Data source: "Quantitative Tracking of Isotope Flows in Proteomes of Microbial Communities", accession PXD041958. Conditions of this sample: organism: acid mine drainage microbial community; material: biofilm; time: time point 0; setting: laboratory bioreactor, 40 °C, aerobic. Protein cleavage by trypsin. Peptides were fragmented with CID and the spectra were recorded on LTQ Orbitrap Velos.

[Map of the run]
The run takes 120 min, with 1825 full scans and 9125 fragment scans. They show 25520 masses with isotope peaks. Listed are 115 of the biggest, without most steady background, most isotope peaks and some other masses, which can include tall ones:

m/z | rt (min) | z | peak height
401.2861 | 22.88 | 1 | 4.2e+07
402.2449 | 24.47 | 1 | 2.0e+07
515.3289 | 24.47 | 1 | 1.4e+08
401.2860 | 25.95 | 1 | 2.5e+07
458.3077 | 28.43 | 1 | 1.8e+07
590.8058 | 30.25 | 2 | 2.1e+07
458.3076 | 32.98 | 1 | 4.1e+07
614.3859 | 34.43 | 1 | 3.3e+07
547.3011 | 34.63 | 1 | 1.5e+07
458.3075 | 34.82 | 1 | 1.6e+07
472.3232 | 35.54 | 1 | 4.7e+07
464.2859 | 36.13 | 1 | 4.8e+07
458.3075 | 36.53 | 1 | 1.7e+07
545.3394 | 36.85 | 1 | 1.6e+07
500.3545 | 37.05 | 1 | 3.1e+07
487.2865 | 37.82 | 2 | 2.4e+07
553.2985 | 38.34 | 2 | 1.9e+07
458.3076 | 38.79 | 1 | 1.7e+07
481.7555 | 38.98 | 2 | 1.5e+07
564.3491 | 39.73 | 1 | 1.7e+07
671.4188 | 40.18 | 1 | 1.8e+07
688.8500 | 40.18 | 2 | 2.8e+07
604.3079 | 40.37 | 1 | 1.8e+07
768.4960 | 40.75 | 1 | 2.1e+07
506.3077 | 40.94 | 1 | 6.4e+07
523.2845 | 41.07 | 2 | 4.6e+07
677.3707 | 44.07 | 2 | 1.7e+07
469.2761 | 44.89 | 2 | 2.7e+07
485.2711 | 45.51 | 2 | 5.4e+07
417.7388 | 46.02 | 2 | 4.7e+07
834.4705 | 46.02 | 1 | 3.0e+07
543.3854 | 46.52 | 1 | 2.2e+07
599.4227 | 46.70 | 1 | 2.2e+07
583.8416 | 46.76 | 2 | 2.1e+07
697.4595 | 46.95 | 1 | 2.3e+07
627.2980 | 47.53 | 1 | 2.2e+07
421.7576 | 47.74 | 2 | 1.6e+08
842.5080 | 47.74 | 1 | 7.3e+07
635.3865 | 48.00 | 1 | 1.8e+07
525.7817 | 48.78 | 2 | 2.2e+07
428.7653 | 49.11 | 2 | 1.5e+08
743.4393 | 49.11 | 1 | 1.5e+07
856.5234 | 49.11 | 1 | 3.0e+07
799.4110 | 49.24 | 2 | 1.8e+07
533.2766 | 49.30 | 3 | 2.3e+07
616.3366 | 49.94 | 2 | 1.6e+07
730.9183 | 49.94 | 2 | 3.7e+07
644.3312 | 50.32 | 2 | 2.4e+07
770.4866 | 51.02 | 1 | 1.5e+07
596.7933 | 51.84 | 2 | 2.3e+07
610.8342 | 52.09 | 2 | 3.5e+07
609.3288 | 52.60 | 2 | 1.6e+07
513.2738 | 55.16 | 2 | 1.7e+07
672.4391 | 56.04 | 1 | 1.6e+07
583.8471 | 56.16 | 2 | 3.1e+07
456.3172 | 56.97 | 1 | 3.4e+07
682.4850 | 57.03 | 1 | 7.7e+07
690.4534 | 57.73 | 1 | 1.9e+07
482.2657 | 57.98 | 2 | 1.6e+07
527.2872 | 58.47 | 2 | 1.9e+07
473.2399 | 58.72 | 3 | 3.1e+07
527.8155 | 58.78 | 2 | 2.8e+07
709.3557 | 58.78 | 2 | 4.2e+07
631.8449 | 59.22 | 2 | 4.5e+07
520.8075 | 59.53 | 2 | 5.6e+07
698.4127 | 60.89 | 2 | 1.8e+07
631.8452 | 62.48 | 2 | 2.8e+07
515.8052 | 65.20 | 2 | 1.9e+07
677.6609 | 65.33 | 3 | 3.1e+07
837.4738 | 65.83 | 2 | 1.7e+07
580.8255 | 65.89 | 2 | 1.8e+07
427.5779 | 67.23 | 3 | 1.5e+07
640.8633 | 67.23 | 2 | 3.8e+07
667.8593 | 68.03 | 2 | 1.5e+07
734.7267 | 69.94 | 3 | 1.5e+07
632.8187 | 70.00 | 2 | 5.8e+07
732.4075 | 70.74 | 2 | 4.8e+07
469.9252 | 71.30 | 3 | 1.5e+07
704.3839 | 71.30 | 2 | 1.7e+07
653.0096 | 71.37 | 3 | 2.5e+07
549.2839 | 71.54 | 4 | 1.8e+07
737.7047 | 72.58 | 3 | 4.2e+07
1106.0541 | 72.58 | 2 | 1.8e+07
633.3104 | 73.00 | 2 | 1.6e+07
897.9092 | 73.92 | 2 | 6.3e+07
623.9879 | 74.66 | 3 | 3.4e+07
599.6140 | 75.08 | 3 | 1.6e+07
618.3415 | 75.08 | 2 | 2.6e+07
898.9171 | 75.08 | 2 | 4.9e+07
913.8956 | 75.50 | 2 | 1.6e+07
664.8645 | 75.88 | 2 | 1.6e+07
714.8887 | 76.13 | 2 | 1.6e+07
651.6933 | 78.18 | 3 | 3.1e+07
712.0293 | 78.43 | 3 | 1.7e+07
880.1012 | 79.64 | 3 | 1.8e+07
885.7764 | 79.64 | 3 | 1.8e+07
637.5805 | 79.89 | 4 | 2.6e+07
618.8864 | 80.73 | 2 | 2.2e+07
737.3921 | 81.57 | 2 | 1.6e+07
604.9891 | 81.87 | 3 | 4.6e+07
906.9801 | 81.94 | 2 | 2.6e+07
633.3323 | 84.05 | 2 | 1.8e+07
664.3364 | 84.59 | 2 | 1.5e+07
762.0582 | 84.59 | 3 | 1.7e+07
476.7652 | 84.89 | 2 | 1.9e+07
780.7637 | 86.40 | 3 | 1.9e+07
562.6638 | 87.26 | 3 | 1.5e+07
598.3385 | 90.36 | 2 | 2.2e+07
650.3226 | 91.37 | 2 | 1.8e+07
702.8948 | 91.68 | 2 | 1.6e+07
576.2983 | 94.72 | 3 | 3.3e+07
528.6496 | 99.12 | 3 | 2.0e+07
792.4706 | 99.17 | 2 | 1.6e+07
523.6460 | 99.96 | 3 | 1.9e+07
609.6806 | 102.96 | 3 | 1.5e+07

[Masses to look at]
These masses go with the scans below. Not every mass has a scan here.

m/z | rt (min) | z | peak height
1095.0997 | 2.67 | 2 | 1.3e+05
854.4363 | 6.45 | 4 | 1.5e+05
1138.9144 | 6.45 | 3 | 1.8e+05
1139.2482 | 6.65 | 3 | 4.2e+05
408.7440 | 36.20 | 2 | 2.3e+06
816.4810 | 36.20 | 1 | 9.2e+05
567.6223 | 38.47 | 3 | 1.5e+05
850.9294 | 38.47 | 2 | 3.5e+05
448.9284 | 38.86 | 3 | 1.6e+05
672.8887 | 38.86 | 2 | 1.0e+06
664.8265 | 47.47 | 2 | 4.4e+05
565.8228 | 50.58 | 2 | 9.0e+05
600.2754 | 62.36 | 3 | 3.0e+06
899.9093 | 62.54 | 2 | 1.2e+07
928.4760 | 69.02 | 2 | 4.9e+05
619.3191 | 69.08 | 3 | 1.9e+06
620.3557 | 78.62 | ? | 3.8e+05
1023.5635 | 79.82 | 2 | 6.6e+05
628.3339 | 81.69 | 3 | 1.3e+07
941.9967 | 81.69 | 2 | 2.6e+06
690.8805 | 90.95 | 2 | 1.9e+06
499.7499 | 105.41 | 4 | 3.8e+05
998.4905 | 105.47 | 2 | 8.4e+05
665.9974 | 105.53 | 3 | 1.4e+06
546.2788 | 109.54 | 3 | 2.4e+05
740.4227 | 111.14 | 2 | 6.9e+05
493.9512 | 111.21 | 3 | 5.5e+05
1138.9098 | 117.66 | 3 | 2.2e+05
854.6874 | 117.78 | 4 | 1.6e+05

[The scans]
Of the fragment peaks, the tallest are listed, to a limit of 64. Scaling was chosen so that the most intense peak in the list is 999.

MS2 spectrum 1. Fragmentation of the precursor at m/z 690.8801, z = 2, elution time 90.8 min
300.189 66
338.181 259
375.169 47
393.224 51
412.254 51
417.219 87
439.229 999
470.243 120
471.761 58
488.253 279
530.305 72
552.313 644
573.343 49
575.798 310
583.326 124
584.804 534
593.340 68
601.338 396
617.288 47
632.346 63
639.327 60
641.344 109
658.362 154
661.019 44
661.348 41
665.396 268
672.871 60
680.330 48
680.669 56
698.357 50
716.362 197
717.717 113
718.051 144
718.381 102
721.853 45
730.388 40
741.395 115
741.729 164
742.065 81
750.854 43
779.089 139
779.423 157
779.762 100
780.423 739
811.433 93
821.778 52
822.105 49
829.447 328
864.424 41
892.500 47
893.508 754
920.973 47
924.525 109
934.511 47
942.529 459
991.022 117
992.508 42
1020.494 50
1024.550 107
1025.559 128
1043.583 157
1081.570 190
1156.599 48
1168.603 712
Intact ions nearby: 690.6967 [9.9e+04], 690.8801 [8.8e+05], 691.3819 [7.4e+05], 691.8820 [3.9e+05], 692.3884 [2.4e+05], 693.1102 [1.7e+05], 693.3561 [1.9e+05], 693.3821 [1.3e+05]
Rank 1: VLSGMLDIITYR
Estimated confidence: near certain
Peaks accounted for:
300.19 → b3+
338.18 → y2+
439.23 → y3+
470.24 → b5-H2O+
488.25 → b5+
552.31 → y4+
573.34 → a6+
575.80 → y10-H2O++
583.33 → b6-H2O+
584.80 → y10++
601.34 → b6+
632.35 → y11-H2O++
641.34 → y11++
665.40 → y5+
698.36 → b7-H2O+
716.36 → b7+
780.42 → y6+
811.43 → b8-H2O+
829.45 → b8+
893.51 → y7+
924.53 → b9-H2O+
942.53 → b9+
1024.55 → y8+
1025.56 → b10-H2O+
1043.58 → b10+
1081.57 → y9+
1168.60 → y10+

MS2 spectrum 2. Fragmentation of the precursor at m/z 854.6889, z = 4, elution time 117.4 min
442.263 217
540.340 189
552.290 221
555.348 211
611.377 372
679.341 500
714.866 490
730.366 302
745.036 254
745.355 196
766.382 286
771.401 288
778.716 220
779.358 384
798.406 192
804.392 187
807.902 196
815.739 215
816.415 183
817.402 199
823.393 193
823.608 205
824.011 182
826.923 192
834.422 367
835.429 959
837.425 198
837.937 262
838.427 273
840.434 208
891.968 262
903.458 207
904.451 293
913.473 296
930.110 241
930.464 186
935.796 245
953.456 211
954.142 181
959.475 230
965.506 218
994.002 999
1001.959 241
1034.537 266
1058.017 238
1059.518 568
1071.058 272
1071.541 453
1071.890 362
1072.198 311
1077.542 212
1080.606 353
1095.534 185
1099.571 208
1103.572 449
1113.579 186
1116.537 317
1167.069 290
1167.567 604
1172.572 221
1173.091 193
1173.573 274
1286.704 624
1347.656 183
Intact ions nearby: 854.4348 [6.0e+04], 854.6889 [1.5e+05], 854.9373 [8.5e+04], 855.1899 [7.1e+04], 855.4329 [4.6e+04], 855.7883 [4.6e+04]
Rank 1: IALELAGTELATNMGM[Oxidation]LGALAGLTHAVTMDGLDK isolated at M+1
Estimated confidence: very likely
Peaks accounted for:
540.34 → b5+
611.38 → b6+
679.34 → y13++
714.87 → y14++
771.40 → y15++
779.36 → y7+
798.41 → y16-NH3++
826.92 → y17-NH3++
835.43 → y17++
891.97 → y18++
965.51 → y19++
994.00 → y20++
1059.52 → y21++
1077.54 → y32+++
1116.54 → y22++
1167.07 → y23++
1167.57 → y23++ isotope

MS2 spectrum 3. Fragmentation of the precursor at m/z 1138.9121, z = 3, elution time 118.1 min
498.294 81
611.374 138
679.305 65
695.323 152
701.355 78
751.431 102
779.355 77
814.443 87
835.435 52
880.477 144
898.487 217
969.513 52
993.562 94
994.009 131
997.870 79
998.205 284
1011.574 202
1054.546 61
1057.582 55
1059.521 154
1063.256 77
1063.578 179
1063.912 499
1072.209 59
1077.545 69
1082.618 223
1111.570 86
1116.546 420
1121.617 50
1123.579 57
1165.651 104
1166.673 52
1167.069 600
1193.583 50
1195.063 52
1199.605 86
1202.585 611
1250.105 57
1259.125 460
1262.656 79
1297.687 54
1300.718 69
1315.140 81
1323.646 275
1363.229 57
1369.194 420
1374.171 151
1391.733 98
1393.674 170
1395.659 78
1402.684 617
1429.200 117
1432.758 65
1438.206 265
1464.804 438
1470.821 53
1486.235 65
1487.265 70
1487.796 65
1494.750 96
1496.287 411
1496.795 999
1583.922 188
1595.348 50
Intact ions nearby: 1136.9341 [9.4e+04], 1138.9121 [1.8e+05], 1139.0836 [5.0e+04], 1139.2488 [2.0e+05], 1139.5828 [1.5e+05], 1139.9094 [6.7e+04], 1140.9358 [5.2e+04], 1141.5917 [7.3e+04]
Rank 1: IALELAGTELATNMGM[Oxidation]LGALAGLTHAVTMDGLDK
Estimated confidence: likely
Other candidates: IALELAGTELATNM[Oxidation]GMLGALAGLTHAVTMDGLDK - long shot
The fragments leave the site open.
Peaks accounted for, assuming the first:
611.37 → b6+
751.43 → b8-H2O+
779.36 → y7+
835.44 → y17++
880.48 → b9-H2O+
898.49 → b9+
993.56 → b10-H2O+
994.01 → y20++
1011.57 → b10+
1059.52 → y21++
1077.55 → y32+++
1082.62 → b11+
1116.55 → y22++
1165.65 → b12-H2O+
1167.07 → y23++
1193.58 → y24-H2O++
1202.59 → y24++
1250.11 → y25-H2O++
1259.13 → y25++
1297.69 → b13+
1315.14 → y26-NH3++
1323.65 → y26++
1369.19 → b28++
1374.17 → y27++
1393.67 → y28-H2O++
1402.68 → y28++
1429.20 → y29-H2O++
1438.21 → y29++
1486.24 → y30-NH3++
1494.75 → y30++

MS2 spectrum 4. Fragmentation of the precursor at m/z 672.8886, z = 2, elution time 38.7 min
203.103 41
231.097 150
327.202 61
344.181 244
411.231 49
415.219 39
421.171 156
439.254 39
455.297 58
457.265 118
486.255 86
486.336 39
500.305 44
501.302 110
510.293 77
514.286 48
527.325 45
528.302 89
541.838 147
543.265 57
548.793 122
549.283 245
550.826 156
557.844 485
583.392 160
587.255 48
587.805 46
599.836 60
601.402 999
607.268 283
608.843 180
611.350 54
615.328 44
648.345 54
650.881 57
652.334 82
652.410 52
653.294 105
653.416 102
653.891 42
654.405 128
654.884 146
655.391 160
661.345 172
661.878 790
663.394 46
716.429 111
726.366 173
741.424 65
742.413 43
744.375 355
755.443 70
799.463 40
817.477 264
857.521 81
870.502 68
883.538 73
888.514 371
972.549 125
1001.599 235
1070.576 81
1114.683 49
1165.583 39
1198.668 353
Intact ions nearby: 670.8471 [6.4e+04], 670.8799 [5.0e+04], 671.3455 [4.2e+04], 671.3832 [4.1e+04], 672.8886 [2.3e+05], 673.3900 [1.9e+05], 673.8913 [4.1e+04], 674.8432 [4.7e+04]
Rank 1: TEILATDPTKKK
Estimated confidence: near certain
Peaks accounted for:
203.10 → a2+
231.10 → b2+
327.20 → internal PTK
344.18 → b3+
439.25 → b4-H2O+
455.30 → internal PTKK
457.27 → b4+
486.34 → y4-H2O+
500.31 → a5+
501.30 → y9++
510.29 → b5-H2O+
528.30 → b5+
557.84 → y10++
583.39 → y5-H2O+
599.84 → b11++
601.40 → y5+
716.43 → y6+
726.37 → b7-H2O+
744.38 → b7+
799.46 → y7-H2O+
817.48 → y7+
870.50 → y8-H2O+
888.51 → y8+
1001.60 → y9+
1070.58 → b10+
1114.68 → y10+
1198.67 → b11+

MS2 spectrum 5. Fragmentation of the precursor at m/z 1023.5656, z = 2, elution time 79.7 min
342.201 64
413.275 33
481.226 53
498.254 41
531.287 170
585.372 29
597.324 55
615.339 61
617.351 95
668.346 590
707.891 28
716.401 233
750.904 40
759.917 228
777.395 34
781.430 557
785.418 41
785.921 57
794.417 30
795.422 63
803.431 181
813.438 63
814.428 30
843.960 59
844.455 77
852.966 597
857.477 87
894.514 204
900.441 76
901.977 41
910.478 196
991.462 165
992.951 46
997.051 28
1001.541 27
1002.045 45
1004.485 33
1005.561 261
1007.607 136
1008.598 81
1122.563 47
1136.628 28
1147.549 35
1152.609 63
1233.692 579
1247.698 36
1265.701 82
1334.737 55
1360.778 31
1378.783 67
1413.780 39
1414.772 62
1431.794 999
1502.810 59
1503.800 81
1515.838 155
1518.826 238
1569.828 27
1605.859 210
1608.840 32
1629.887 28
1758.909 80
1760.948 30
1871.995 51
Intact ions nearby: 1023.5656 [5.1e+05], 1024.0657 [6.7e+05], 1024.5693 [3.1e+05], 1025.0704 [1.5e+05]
Rank 1: LLDVSSPTPQ[Deamidated]LIIHNEIR
Estimated confidence: likely
Peaks accounted for:
342.20 → b3+
531.29 → y4+
597.32 → b6-H2O+
615.34 → b6+
617.35 → y10++
668.35 → y5+
707.89 → y12-NH3++
716.40 → y12++
750.90 → y13-H2O++
759.92 → y13++
781.43 → y6+
795.42 → b8-H2O+
803.43 → y14++
813.44 → b8+
843.96 → y15-H2O++
844.46 → y15-NH3++
852.97 → y15++
894.51 → y7+
910.48 → b9+
1007.61 → y8+
1152.61 → b11+
1233.69 → y10+
1247.70 → b12-H2O+
1265.70 → b12+
1334.74 → y11+
1360.78 → b13-H2O+
1378.78 → b13+
1413.78 → y12-H2O+
1414.77 → y12-NH3+
1431.79 → y12+
1515.84 → b14+
1518.83 → y13+
1605.86 → y14+
1629.89 → b15+
1758.91 → b16+
1872.00 → b17+

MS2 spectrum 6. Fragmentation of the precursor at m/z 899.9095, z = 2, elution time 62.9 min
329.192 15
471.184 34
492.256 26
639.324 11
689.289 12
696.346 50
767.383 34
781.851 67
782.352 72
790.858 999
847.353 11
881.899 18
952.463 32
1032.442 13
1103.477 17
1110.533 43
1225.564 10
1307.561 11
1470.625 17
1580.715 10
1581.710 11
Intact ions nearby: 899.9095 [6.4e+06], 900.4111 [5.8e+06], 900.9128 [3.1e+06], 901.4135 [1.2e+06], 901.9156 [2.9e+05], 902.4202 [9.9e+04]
Rank 1: AFPGSNDGTGGAAGFYGPR
Estimated confidence: near certain
Peaks accounted for:
329.19 → y3+
471.18 → internal PGSND
492.26 → y4+
639.32 → y5+
689.29 → b7+
696.35 → y6+
767.38 → y7+
781.85 → y17-H2O++
782.35 → y17-NH3++
790.86 → y17++
847.35 → b9+
952.46 → y10+
1032.44 → b12+
1103.48 → b13+
1110.53 → y12+
1225.56 → y13+
1307.56 → b15+
1470.63 → b16+
1580.72 → y17+
1581.71 → y17+ isotope

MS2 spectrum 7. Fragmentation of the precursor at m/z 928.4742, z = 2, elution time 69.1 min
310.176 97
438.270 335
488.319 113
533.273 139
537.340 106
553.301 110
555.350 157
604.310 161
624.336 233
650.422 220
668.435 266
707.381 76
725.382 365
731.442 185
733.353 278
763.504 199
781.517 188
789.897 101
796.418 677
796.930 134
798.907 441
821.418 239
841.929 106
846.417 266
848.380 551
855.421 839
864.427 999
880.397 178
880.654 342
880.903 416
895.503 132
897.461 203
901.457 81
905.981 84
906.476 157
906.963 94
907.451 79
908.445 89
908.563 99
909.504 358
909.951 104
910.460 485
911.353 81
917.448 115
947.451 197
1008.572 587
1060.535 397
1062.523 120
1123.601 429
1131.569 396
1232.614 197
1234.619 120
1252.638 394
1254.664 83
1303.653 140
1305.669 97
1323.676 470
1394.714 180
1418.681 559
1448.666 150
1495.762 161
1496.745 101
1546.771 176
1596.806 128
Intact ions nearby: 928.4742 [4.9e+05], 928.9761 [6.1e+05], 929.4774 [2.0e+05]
Rank 1: KMTTAAEDVLATADKYK
Estimated confidence: near certain
Peaks accounted for:
310.18 → y2+
438.27 → y3+
533.27 → b5+
553.30 → y4+
604.31 → b6+
624.34 → y5+
725.38 → y6+
733.35 → b7+
789.90 → y15-H2O++
796.42 → y7+
798.91 → y15++
846.42 → b16-H2O++
848.38 → b8+
855.42 → b16++
864.43 → y16++
909.50 → y8+
947.45 → b9+
1008.57 → y9+
1060.54 → b10+
1123.60 → y10+
1131.57 → b11+
1232.61 → b12+
1234.62 → y11-H2O+
1252.64 → y11+
1303.65 → b13+
1305.67 → y12-H2O+
1323.68 → y12+
1394.71 → y13+
1418.68 → b14+
1495.76 → y14+
1546.77 → b15+
1596.81 → y15+

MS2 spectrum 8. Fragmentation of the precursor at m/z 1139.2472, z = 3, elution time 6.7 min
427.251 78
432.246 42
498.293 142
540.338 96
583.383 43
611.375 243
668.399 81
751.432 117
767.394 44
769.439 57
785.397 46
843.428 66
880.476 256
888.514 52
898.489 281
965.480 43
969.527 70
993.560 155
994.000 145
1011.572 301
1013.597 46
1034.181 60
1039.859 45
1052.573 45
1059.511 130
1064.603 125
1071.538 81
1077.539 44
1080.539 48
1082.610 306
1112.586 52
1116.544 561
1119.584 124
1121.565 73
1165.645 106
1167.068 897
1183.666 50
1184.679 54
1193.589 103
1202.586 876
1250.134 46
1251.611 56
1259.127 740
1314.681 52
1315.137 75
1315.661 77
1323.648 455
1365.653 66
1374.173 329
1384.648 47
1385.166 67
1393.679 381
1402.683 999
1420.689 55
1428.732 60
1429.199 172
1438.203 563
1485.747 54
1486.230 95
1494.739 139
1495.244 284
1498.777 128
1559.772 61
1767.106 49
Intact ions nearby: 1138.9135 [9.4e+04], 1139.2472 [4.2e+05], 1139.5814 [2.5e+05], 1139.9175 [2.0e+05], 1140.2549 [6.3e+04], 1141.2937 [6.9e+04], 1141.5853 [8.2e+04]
Rank 1: IALELAGTELATNMGMLGALAGLTHAVTM[Oxidation]DGLDK isolated at M+1
Estimated confidence: likely
Other candidates: IALELAGTELATNMGM[Oxidation]LGALAGLTHAVTMDGLDK isolated at M+1 - long shot
The fragments leave the site open.
Peaks accounted for, assuming the first:
427.25 → b4+
432.25 → y4+
540.34 → b5+
583.38 → a6+
611.38 → b6+
668.40 → b7+
751.43 → b8-H2O+
769.44 → b8+
843.43 → y17++
880.48 → b9-H2O+
898.49 → b9+
965.48 → y19++
993.56 → b10-H2O+
994.00 → y20++
1011.57 → b10+
1059.51 → y21++
1064.60 → b11-H2O+
1077.54 → y32+++
1082.61 → b11+
1116.54 → y22++
1165.65 → b12-H2O+
1167.07 → y23++
1183.67 → b12+
1184.68 → b12+ isotope
1193.59 → y24-H2O++
1202.59 → y24++
1250.13 → y25-H2O++
1259.13 → y25++
1315.14 → y26-NH3++
1323.65 → y26++
1365.65 → y27-NH3++
1374.17 → y27++
1393.68 → y28-H2O++
1402.68 → y28++
1428.73 → b14+
1429.20 → y29-H2O++
1438.20 → y29++
1485.75 → b15+
1486.23 → y30-NH3++
1494.74 → y30++
1495.24 → y30++ isotope

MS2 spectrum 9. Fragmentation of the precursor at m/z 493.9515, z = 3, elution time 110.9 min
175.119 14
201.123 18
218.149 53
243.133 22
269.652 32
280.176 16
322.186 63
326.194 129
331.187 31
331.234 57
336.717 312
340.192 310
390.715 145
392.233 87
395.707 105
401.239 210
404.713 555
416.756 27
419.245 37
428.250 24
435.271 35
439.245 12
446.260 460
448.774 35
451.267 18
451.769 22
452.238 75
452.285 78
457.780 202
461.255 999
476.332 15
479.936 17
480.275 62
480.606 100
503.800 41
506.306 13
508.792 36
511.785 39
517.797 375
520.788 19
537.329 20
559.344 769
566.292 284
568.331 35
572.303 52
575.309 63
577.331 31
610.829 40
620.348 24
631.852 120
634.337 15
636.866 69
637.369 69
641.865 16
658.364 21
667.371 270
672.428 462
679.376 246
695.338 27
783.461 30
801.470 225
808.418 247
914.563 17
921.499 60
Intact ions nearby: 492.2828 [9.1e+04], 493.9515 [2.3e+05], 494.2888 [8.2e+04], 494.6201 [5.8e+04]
Rank 1: SHDLLLELLDLAK
Estimated confidence: near certain
Peaks accounted for:
201.12 → y2-NH3+
218.15 → y2+
243.13 → internal LE
280.18 → y5++
331.19 → b6-H2O++
331.23 → y3+
336.72 → y6++
340.19 → b6++
392.23 → y7-H2O++
395.71 → b7-H2O++
401.24 → y7++
404.71 → b7++
428.25 → y4-H2O+
446.26 → y4+
448.77 → y8-H2O++
457.78 → y8++
461.26 → b8++
508.79 → b9-H2O++
517.80 → b9++
559.34 → y5+
566.29 → b5+
575.31 → b10++
631.85 → b11++
658.36 → b12-H2O++
667.37 → b12++
672.43 → y6+
679.38 → b6+
783.46 → y7-H2O+
801.47 → y7+
808.42 → b7+
921.50 → b8+

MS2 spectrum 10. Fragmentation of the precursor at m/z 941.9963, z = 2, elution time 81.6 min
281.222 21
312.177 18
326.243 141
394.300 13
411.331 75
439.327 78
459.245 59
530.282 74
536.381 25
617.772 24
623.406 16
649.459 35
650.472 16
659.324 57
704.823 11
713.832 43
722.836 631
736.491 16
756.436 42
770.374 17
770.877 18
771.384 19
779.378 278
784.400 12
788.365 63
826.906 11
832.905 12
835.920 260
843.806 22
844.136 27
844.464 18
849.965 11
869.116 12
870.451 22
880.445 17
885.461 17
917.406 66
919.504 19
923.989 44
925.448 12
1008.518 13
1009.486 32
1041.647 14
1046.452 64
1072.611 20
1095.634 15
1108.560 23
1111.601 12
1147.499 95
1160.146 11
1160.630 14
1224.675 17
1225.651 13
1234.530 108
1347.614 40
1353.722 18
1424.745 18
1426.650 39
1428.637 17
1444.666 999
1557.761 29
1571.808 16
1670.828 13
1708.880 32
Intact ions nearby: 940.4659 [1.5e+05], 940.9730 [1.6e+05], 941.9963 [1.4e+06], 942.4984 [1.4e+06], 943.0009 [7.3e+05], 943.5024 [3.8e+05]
Rank 1: IVLLPLSTEEEEAFHR
Estimated confidence: near certain
Peaks accounted for:
312.18 → y2+
326.24 → b3+
411.33 → a4+
439.33 → b4+
459.25 → y3+
530.28 → y4+
536.38 → b5+
617.77 → y10++
649.46 → b6+
659.32 → y5+
713.83 → y12-H2O++
722.84 → y12++
736.49 → b7+
770.37 → y13-H2O++
770.88 → y13-H2O++ isotope
771.38 → y13-H2O++ 2nd isotope
779.38 → y13++
788.37 → y6+
826.91 → y14-H2O++
835.92 → y14++
885.46 → y15++
917.41 → y7+
1046.45 → y8+
1095.63 → b10+
1147.50 → y9+
1224.68 → b11+
1234.53 → y10+
1347.61 → y11+
1353.72 → b12+
1424.75 → b13+
1426.65 → y12-H2O+
1444.67 → y12+
1557.76 → y13+
1571.81 → b14+
1670.83 → y14+
1708.88 → b15+

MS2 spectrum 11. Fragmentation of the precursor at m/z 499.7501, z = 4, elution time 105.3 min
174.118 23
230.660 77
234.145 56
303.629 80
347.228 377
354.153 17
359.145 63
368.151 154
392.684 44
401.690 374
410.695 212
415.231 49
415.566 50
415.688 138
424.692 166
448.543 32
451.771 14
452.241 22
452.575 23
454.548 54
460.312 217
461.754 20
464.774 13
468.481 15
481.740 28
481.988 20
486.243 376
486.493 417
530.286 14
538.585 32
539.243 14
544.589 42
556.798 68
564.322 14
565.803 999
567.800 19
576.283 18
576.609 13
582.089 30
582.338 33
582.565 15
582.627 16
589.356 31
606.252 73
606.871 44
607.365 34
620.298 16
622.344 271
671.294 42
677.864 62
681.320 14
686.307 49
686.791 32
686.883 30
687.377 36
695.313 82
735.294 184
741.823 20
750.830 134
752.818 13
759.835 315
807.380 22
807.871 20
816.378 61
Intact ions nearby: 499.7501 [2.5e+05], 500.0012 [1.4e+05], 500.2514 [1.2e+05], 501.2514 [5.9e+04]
Rank 1: EEHLDEIAHWFEILSK
Estimated confidence: near certain
Peaks accounted for:
174.12 → y3++
230.66 → y4++
234.15 → y2+
303.63 → b5-H2O++
347.23 → y3+
415.23 → y10+++
415.57 → y10+++ isotope
424.69 → b7-H2O++
460.31 → y4+
461.75 → y7++
530.29 → y8++
556.80 → y9-H2O++
565.80 → y9++
576.28 → internal WFEI
589.36 → y5+
606.25 → b5-H2O+
622.34 → y10++
677.86 → y11-H2O++
695.31 → b11-H2O++
735.29 → b6-H2O+
759.84 → b12-H2O++
816.38 → b13-H2O++

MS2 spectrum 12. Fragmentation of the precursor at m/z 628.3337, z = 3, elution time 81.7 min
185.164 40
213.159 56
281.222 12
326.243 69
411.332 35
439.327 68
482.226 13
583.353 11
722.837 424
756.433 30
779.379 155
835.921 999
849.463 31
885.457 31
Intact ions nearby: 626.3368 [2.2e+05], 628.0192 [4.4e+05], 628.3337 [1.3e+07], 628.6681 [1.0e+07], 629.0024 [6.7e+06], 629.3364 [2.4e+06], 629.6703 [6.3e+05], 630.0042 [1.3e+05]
The same neutral mass as scan 10, at another charge and at about the same time. The peaks in common include that scan's b3+, b4+, y12++, y13++, y14++ and y15++.
Rank 1: IVLLPLSTEEEEAFHR
Estimated confidence: very likely
Peaks accounted for:
185.16 → a2+
213.16 → b2+
326.24 → b3+
411.33 → a4+
439.33 → b4+
722.84 → y12++
779.38 → y13++
835.92 → y14++
885.46 → y15++

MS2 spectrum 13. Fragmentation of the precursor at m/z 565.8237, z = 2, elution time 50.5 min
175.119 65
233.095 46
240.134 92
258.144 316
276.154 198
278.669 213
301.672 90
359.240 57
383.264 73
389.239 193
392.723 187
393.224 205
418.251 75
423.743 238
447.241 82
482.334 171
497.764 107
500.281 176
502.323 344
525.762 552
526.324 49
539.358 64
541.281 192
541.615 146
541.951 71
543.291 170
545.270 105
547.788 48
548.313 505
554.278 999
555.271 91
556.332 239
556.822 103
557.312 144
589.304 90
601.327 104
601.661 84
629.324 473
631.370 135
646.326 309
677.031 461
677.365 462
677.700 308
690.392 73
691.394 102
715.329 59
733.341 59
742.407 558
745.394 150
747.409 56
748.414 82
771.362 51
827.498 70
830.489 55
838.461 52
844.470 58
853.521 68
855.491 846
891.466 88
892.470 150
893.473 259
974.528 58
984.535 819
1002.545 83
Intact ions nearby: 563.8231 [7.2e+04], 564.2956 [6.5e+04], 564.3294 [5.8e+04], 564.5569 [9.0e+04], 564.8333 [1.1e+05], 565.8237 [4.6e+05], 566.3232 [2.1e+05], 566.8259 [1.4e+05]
Rank 1: RLTQ[Deamidated]EILEK
Estimated confidence: very likely
Peaks accounted for:
258.14 → y2-H2O+
276.15 → y2+
389.24 → y3+
500.28 → b4+
502.32 → y4+
556.82 → parent-H2O++
557.31 → parent-NH3++
601.33 → a5+
629.32 → b5+
631.37 → y5+
742.41 → b6+
827.50 → a7+
838.46 → b7-NH3+
855.49 → b7+
984.54 → b8+

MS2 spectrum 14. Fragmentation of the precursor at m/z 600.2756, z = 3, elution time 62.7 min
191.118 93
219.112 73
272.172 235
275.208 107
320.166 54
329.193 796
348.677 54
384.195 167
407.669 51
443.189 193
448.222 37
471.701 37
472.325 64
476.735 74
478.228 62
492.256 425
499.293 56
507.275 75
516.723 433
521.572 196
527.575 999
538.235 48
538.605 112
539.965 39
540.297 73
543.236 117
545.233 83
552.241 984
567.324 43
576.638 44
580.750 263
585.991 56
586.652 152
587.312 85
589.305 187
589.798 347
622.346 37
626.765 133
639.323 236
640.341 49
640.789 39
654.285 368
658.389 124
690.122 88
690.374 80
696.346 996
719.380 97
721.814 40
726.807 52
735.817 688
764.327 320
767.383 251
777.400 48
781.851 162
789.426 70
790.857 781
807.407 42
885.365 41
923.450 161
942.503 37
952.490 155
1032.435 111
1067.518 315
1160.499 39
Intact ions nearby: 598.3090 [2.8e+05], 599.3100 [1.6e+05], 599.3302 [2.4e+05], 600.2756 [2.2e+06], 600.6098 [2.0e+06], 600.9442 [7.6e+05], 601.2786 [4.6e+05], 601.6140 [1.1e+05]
The same neutral mass as scan 6, in a different charge state and at about the same time. Recurring here: that scan's b12+, y3+, y4+, y5+, y6+, y7+ and y17++.
Rank 1: AFPGSNDGTGGAAGFYGPR
Estimated confidence: near certain
Peaks accounted for:
191.12 → a2+
219.11 → b2+
272.17 → y2+
320.17 → y5++
329.19 → y3+
348.68 → y6++
384.20 → y7++
448.22 → y9++
476.74 → y10++
492.26 → y4+
527.58 → y17+++
639.32 → y5+
696.35 → y6+
767.38 → y7+
781.85 → y17-H2O++
790.86 → y17++
1032.44 → b12+
1160.50 → b14+

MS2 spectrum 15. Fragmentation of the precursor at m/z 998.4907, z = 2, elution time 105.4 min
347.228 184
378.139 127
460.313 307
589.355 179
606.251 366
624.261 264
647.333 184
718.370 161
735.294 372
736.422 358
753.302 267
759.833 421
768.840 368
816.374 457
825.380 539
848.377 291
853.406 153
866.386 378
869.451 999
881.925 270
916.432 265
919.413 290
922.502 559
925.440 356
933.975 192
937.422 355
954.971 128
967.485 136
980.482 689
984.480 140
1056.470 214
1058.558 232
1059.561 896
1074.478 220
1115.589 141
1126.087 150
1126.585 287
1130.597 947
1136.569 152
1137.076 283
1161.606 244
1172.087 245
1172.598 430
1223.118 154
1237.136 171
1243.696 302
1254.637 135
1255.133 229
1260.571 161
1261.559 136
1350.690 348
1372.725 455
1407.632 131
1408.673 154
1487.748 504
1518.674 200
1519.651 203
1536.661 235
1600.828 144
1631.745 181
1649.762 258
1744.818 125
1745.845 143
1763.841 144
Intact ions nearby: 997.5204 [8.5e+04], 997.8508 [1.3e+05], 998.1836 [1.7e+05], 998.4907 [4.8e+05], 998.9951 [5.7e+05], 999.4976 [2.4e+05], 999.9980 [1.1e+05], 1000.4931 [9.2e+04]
The same neutral mass as scan 11, at another charge and at about the same time. Recurring here: that scan's y3+, y4+ and y5+.
Rank 1: EEHLDEIAHWFEILSK
Estimated confidence: near certain
Peaks accounted for:
347.23 → y3+
378.14 → b3-H2O+
460.31 → y4+
589.36 → y5+
606.25 → b5-H2O+
624.26 → b5+
735.29 → b6-H2O+
736.42 → y6+
753.30 → b6+
759.83 → b12-H2O++
768.84 → b12++
816.37 → b13-H2O++
825.38 → b13++
848.38 → b7-H2O+
866.39 → b7+
869.45 → y14++
881.93 → b14++
916.43 → b15-H2O++
919.41 → b8-H2O+
922.50 → y7+
925.44 → b15++
933.98 → y15++
937.42 → b8+
1056.47 → b9-H2O+
1059.56 → y8+
1074.48 → b9+
1130.60 → y9+
1260.57 → b10+
1372.73 → y11+
1407.63 → b11+
1487.75 → y12+
1518.67 → b12-H2O+
1536.66 → b12+
1600.83 → y13+
1631.75 → b13-H2O+
1649.76 → b13+
1744.82 → b14-H2O+

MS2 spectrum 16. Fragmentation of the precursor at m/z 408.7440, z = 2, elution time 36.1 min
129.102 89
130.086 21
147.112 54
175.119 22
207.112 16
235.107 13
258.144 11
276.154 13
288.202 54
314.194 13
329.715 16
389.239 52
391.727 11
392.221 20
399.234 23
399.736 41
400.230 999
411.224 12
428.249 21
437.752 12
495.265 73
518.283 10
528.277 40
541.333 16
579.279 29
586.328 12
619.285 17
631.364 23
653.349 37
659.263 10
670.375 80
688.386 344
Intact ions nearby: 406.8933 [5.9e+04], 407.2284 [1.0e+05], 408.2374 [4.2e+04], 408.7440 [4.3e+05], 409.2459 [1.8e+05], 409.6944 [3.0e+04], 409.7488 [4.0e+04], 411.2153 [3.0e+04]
Rank 1: KGLEIEK
Estimated confidence: near certain
Peaks accounted for:
129.10 → y1-H2O+
130.09 → y1-NH3+
147.11 → y1+
258.14 → y2-H2O+
276.15 → y2+
389.24 → y3+
399.74 → parent-H2O++
400.23 → parent-NH3++
411.22 → b4-NH3+
428.25 → b4+
518.28 → y4+
541.33 → b5+
631.36 → y5+
653.35 → b6-NH3+
670.38 → b6+
688.39 → y6+

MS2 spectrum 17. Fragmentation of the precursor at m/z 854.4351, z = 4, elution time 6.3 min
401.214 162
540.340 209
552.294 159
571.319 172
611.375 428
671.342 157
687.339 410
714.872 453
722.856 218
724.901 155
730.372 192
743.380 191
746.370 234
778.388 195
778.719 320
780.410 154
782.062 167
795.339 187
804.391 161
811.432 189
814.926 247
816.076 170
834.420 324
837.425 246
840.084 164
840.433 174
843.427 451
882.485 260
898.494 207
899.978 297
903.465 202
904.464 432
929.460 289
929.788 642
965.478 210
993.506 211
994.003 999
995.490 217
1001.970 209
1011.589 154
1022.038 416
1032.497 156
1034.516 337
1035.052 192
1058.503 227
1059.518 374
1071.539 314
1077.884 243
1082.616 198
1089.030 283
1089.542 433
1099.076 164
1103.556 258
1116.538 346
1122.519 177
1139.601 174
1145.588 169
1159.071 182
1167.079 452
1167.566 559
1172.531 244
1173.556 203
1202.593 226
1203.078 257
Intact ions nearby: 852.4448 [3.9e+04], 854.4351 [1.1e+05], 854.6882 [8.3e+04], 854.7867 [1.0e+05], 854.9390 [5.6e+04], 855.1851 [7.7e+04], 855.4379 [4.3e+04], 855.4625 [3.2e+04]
Rank 1: IALELAGTELATNMGMLGALAGLTHAVTM[Oxidation]DGLDK
Estimated confidence: very likely
Peaks accounted for:
540.34 → b5+
611.38 → b6+
687.34 → y13++
722.86 → y14++
778.39 → y23+++
778.72 → y23+++ isotope
811.43 → y17-CH4SO++
814.93 → y16++
834.42 → y17-H2O++
843.43 → y17++
898.49 → b9+
899.98 → y18++
965.48 → y9+
994.00 → y20++
1011.59 → b10+
1059.52 → y21++
1082.62 → b11+
1116.54 → y22++
1167.08 → y23++
1202.59 → y24++

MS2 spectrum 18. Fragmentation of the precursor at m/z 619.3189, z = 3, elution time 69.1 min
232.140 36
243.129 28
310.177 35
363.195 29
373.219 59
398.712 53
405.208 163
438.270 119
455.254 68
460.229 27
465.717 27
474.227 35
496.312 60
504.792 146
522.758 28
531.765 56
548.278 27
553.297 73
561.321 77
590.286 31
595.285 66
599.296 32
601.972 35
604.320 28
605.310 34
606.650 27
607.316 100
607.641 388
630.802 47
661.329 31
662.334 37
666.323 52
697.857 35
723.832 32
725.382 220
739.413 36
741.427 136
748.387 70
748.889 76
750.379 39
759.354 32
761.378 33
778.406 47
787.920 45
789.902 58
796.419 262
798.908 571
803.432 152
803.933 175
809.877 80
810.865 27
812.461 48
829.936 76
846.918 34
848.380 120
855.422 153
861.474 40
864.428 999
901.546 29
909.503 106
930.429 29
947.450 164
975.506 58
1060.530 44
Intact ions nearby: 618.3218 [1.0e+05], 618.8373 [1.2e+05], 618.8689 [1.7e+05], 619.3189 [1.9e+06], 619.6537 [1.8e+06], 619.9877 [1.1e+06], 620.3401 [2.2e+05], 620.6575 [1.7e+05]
The same neutral mass as scan 7, in a different charge state and at about the same time. The peaks in common include that scan's y2+, y3+, y4+, y6+, y7+, y8+, y15++ and y16++.
Rank 1: KMTTAAEDVLATADKYK
Estimated confidence: near certain
Peaks accounted for:
310.18 → y2+
363.20 → y6++
398.71 → y7++
438.27 → y3+
455.25 → y8++
465.72 → b9-NH3++
474.23 → b9++
504.79 → y9++
553.30 → y4+
697.86 → y13++
725.38 → y6+
748.39 → y14++
748.89 → y14++ isotope
778.41 → y7-H2O+
789.90 → y15-H2O++
796.42 → y7+
798.91 → y15++
846.92 → b16-NH3++
848.38 → b8+
855.42 → b16++
864.43 → y16++
909.50 → y8+
930.43 → b9-NH3+
947.45 → b9+
1060.53 → b10+

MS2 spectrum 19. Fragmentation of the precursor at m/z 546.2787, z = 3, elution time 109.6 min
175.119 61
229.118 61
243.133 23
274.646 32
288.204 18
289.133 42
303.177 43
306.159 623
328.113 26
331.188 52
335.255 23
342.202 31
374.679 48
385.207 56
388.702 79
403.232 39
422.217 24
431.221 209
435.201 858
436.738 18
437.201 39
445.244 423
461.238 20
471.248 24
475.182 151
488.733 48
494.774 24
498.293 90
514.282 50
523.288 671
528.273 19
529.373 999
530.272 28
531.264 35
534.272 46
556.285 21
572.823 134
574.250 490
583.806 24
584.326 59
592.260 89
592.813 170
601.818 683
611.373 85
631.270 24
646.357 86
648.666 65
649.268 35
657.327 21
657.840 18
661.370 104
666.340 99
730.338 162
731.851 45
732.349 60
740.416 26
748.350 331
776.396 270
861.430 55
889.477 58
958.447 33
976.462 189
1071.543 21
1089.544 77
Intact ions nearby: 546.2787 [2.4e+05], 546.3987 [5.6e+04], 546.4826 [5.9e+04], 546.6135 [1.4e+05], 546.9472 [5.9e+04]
Rank 1: ESEFVGVIDLLEMR
Estimated confidence: near certain
Peaks accounted for:
175.12 → y1+
229.12 → internal ID
243.13 → internal LE
274.65 → y4++
289.13 → y2-NH3+
306.16 → y2+
328.11 → b3-H2O+
331.19 → y5++
342.20 → internal IDL
385.21 → internal GVID
388.70 → y6++
403.23 → internal FVGV
435.20 → y3+
445.24 → y7++
471.25 → internal DLLE
475.18 → b4-H2O+
494.77 → y8++
514.28 → y9-H2O++
523.29 → y9++
530.27 → y4-H2O+
531.26 → y4-NH3+
572.82 → y10++
574.25 → b5-H2O+
592.26 → b5+
631.27 → b6-H2O+
646.36 → y11++
661.37 → y5+
730.34 → b7-H2O+
748.35 → b7+
776.40 → y6+
861.43 → b8+
889.48 → y7+
958.45 → b9-H2O+
976.46 → b9+
1071.54 → b10-H2O+
1089.54 → b10+

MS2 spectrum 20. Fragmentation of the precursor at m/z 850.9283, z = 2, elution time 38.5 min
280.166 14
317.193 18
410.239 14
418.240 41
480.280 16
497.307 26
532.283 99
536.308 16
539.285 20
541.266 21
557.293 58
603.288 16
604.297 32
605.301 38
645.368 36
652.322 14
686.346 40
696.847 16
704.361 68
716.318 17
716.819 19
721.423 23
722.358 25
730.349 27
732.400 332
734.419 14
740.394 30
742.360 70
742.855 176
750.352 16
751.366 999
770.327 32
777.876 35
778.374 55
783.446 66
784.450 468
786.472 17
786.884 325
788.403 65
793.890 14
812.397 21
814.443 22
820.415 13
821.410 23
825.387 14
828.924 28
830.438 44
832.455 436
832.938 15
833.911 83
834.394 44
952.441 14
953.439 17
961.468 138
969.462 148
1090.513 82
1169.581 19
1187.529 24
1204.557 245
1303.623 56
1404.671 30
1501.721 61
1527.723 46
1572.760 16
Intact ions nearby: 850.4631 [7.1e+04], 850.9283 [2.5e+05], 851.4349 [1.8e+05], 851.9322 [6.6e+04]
Rank 1: KAPTVNENDSINTAAR
Estimated confidence: near certain
Peaks accounted for:
280.17 → b3-NH3+
317.19 → y3+
418.24 → y4+
480.28 → b5-NH3+
497.31 → b5+
532.28 → y5+
645.37 → y6+
732.40 → y7+
740.39 → b7+
742.36 → y14-H2O++
742.86 → y14-NH3++
751.37 → y14++
777.88 → y15-H2O++
778.37 → y15-NH3++
786.88 → y15++
952.44 → b9-NH3+
953.44 → b9-NH3+ isotope
961.47 → y9+
969.46 → b9+
1090.51 → y10+
1169.58 → b11+
1187.53 → y11-NH3+
1204.56 → y11+
1303.62 → y12+
1404.67 → y13+
1501.72 → y14+
1572.76 → y15+

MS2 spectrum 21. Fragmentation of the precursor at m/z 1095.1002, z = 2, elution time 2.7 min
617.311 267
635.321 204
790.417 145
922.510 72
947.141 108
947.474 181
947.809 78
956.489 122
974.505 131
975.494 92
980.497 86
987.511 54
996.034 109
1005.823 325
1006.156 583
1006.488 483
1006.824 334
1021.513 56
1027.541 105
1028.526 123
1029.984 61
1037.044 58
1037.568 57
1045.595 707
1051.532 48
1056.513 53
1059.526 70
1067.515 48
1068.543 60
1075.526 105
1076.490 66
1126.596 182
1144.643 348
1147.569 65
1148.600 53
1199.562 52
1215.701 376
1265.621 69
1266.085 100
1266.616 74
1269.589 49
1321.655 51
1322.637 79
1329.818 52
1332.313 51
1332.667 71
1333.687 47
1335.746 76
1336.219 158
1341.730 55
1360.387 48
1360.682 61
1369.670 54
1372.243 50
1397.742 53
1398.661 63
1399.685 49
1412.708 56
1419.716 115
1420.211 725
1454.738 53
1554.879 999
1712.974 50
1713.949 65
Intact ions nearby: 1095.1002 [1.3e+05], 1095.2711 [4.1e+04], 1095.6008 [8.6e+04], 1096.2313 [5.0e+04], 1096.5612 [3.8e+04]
Rank 1: VVFMGTPQ[Deamidated]IAVPFLEALVEK
Estimated confidence: very likely
Peaks accounted for:
617.31 → b6-H2O+
635.32 → b6+
922.51 → y17++
956.49 → b9-H2O+
974.51 → b9+
987.51 → y18-NH3++
996.03 → y18++
1027.54 → b10-H2O+
1028.53 → b10-NH3+
1037.04 → y19-NH3++
1045.60 → y9+
1126.60 → b11-H2O+
1215.70 → y11+
1554.88 → y14+

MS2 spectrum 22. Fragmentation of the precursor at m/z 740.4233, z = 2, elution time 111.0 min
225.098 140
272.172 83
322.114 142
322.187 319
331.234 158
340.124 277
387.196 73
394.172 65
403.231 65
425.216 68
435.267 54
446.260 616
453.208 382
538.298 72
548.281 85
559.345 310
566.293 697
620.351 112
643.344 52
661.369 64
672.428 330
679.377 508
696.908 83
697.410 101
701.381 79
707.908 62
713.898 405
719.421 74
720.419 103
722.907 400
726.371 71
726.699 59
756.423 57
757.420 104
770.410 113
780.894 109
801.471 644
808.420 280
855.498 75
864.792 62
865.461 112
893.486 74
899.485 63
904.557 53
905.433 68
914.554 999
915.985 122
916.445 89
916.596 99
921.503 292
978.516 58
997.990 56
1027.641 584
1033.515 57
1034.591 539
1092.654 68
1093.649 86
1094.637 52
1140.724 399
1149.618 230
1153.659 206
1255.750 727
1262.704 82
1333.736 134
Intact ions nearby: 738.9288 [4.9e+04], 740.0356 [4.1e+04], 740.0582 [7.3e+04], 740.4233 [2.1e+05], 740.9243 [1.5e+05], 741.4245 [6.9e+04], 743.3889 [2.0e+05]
Same neutral mass as scan 9, at another charge and at about the same time. The peaks in common include scan 9's b6+, b7+, b8+, y3+, y4+, y5+, y6+ and y7+.
Rank 1: SHDLLLELLDLAK
Estimated confidence: near certain
Peaks accounted for:
225.10 → b2+
322.11 → b3-H2O+
331.23 → y3+
340.12 → b3+
425.22 → a4+
446.26 → y4+
453.21 → b4+
538.30 → a5+
548.28 → b5-H2O+
559.35 → y5+
566.29 → b5+
661.37 → b6-H2O+
672.43 → y6+
679.38 → b6+
696.91 → y12++
697.41 → y12++ isotope
801.47 → y7+
808.42 → b7+
914.55 → y8+
921.50 → b8+
1027.64 → y9+
1034.59 → b9+
1140.72 → y10+
1149.62 → b10+
1255.75 → y11+
1262.70 → b11+
1333.74 → b12+

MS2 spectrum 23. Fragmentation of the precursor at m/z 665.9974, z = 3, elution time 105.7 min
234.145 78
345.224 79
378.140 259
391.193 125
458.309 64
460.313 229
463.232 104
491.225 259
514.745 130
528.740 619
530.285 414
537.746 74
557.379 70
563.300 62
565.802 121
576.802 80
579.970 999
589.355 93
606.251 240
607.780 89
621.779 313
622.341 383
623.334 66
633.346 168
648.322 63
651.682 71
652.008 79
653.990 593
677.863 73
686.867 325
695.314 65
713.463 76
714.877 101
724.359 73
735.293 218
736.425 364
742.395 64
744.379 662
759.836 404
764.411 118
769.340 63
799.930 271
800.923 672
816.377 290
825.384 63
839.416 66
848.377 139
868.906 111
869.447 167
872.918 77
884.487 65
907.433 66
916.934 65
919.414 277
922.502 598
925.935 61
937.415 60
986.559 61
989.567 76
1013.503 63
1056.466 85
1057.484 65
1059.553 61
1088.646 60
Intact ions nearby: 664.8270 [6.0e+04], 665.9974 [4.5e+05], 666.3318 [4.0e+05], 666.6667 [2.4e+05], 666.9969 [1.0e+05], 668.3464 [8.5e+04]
The same neutral mass as scan 11, at another charge and at about the same time. Shared peaks include scan 11's y2+, y4+, y5+, y8++, y9++ and y10++.
Rank 1: EEHLDEIAHWFEILSK
Estimated confidence: near certain
Peaks accounted for:
234.15 → y2+
378.14 → b3-H2O+
460.31 → y4+
491.23 → b4-H2O+
528.74 → b9-H2O++
530.29 → y8++
537.75 → b9++
565.80 → y9++
579.97 → y14+++
589.36 → y5+
606.25 → b5-H2O+
621.78 → b10-H2O++
622.34 → y10++
677.86 → y11-H2O++
686.87 → y11++
695.31 → b11-H2O++
735.29 → b6-H2O+
736.43 → y6+
744.38 → y12++
759.84 → b12-H2O++
800.92 → y13++
816.38 → b13-H2O++
825.38 → b13++
848.38 → b7-H2O+
869.45 → y14++
872.92 → b14-H2O++
919.41 → b8-H2O+
922.50 → y7+
937.42 → b8+
1056.47 → b9-H2O+
1059.55 → y8+

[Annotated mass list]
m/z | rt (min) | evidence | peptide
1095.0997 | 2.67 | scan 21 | VVFMGTPQ[Deamidated]IAVPFLEALVEK
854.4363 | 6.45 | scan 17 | IALELAGTELATNMGMLGALAGLTHAVTM[Oxidation]DGLDK
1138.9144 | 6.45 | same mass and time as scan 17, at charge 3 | IALELAGTELATNMGMLGALAGLTHAVTM[Oxidation]DGLDK
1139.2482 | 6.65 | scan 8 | IALELAGTELATNMGMLGALAGLTHAVTM[Oxidation]DGLDK isolated at M+1 (site uncertain)
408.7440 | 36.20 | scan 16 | KGLEIEK
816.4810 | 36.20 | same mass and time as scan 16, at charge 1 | KGLEIEK
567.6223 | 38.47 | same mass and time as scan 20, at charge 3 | KAPTVNENDSINTAAR
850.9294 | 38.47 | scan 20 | KAPTVNENDSINTAAR
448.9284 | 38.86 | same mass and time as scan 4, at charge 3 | TEILATDPTKKK
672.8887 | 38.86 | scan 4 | TEILATDPTKKK
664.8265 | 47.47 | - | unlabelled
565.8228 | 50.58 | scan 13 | RLTQ[Deamidated]EILEK
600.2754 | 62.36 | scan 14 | AFPGSNDGTGGAAGFYGPR
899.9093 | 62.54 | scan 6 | AFPGSNDGTGGAAGFYGPR
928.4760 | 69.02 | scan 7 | KMTTAAEDVLATADKYK
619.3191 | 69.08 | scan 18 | KMTTAAEDVLATADKYK
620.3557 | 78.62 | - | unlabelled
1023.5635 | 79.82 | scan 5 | LLDVSSPTPQ[Deamidated]LIIHNEIR (uncertain)
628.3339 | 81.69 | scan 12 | IVLLPLSTEEEEAFHR
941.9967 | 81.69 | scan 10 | IVLLPLSTEEEEAFHR
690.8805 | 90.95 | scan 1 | VLSGMLDIITYR
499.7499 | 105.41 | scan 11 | EEHLDEIAHWFEILSK
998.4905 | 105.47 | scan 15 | EEHLDEIAHWFEILSK
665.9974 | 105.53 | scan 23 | EEHLDEIAHWFEILSK
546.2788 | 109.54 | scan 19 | ESEFVGVIDLLEMR
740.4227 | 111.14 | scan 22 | SHDLLLELLDLAK
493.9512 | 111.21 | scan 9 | SHDLLLELLDLAK
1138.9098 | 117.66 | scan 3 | IALELAGTELATNMGM[Oxidation]LGALAGLTHAVTMDGLDK (site uncertain)
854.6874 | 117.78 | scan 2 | IALELAGTELATNMGM[Oxidation]LGALAGLTHAVTMDGLDK isolated at M+1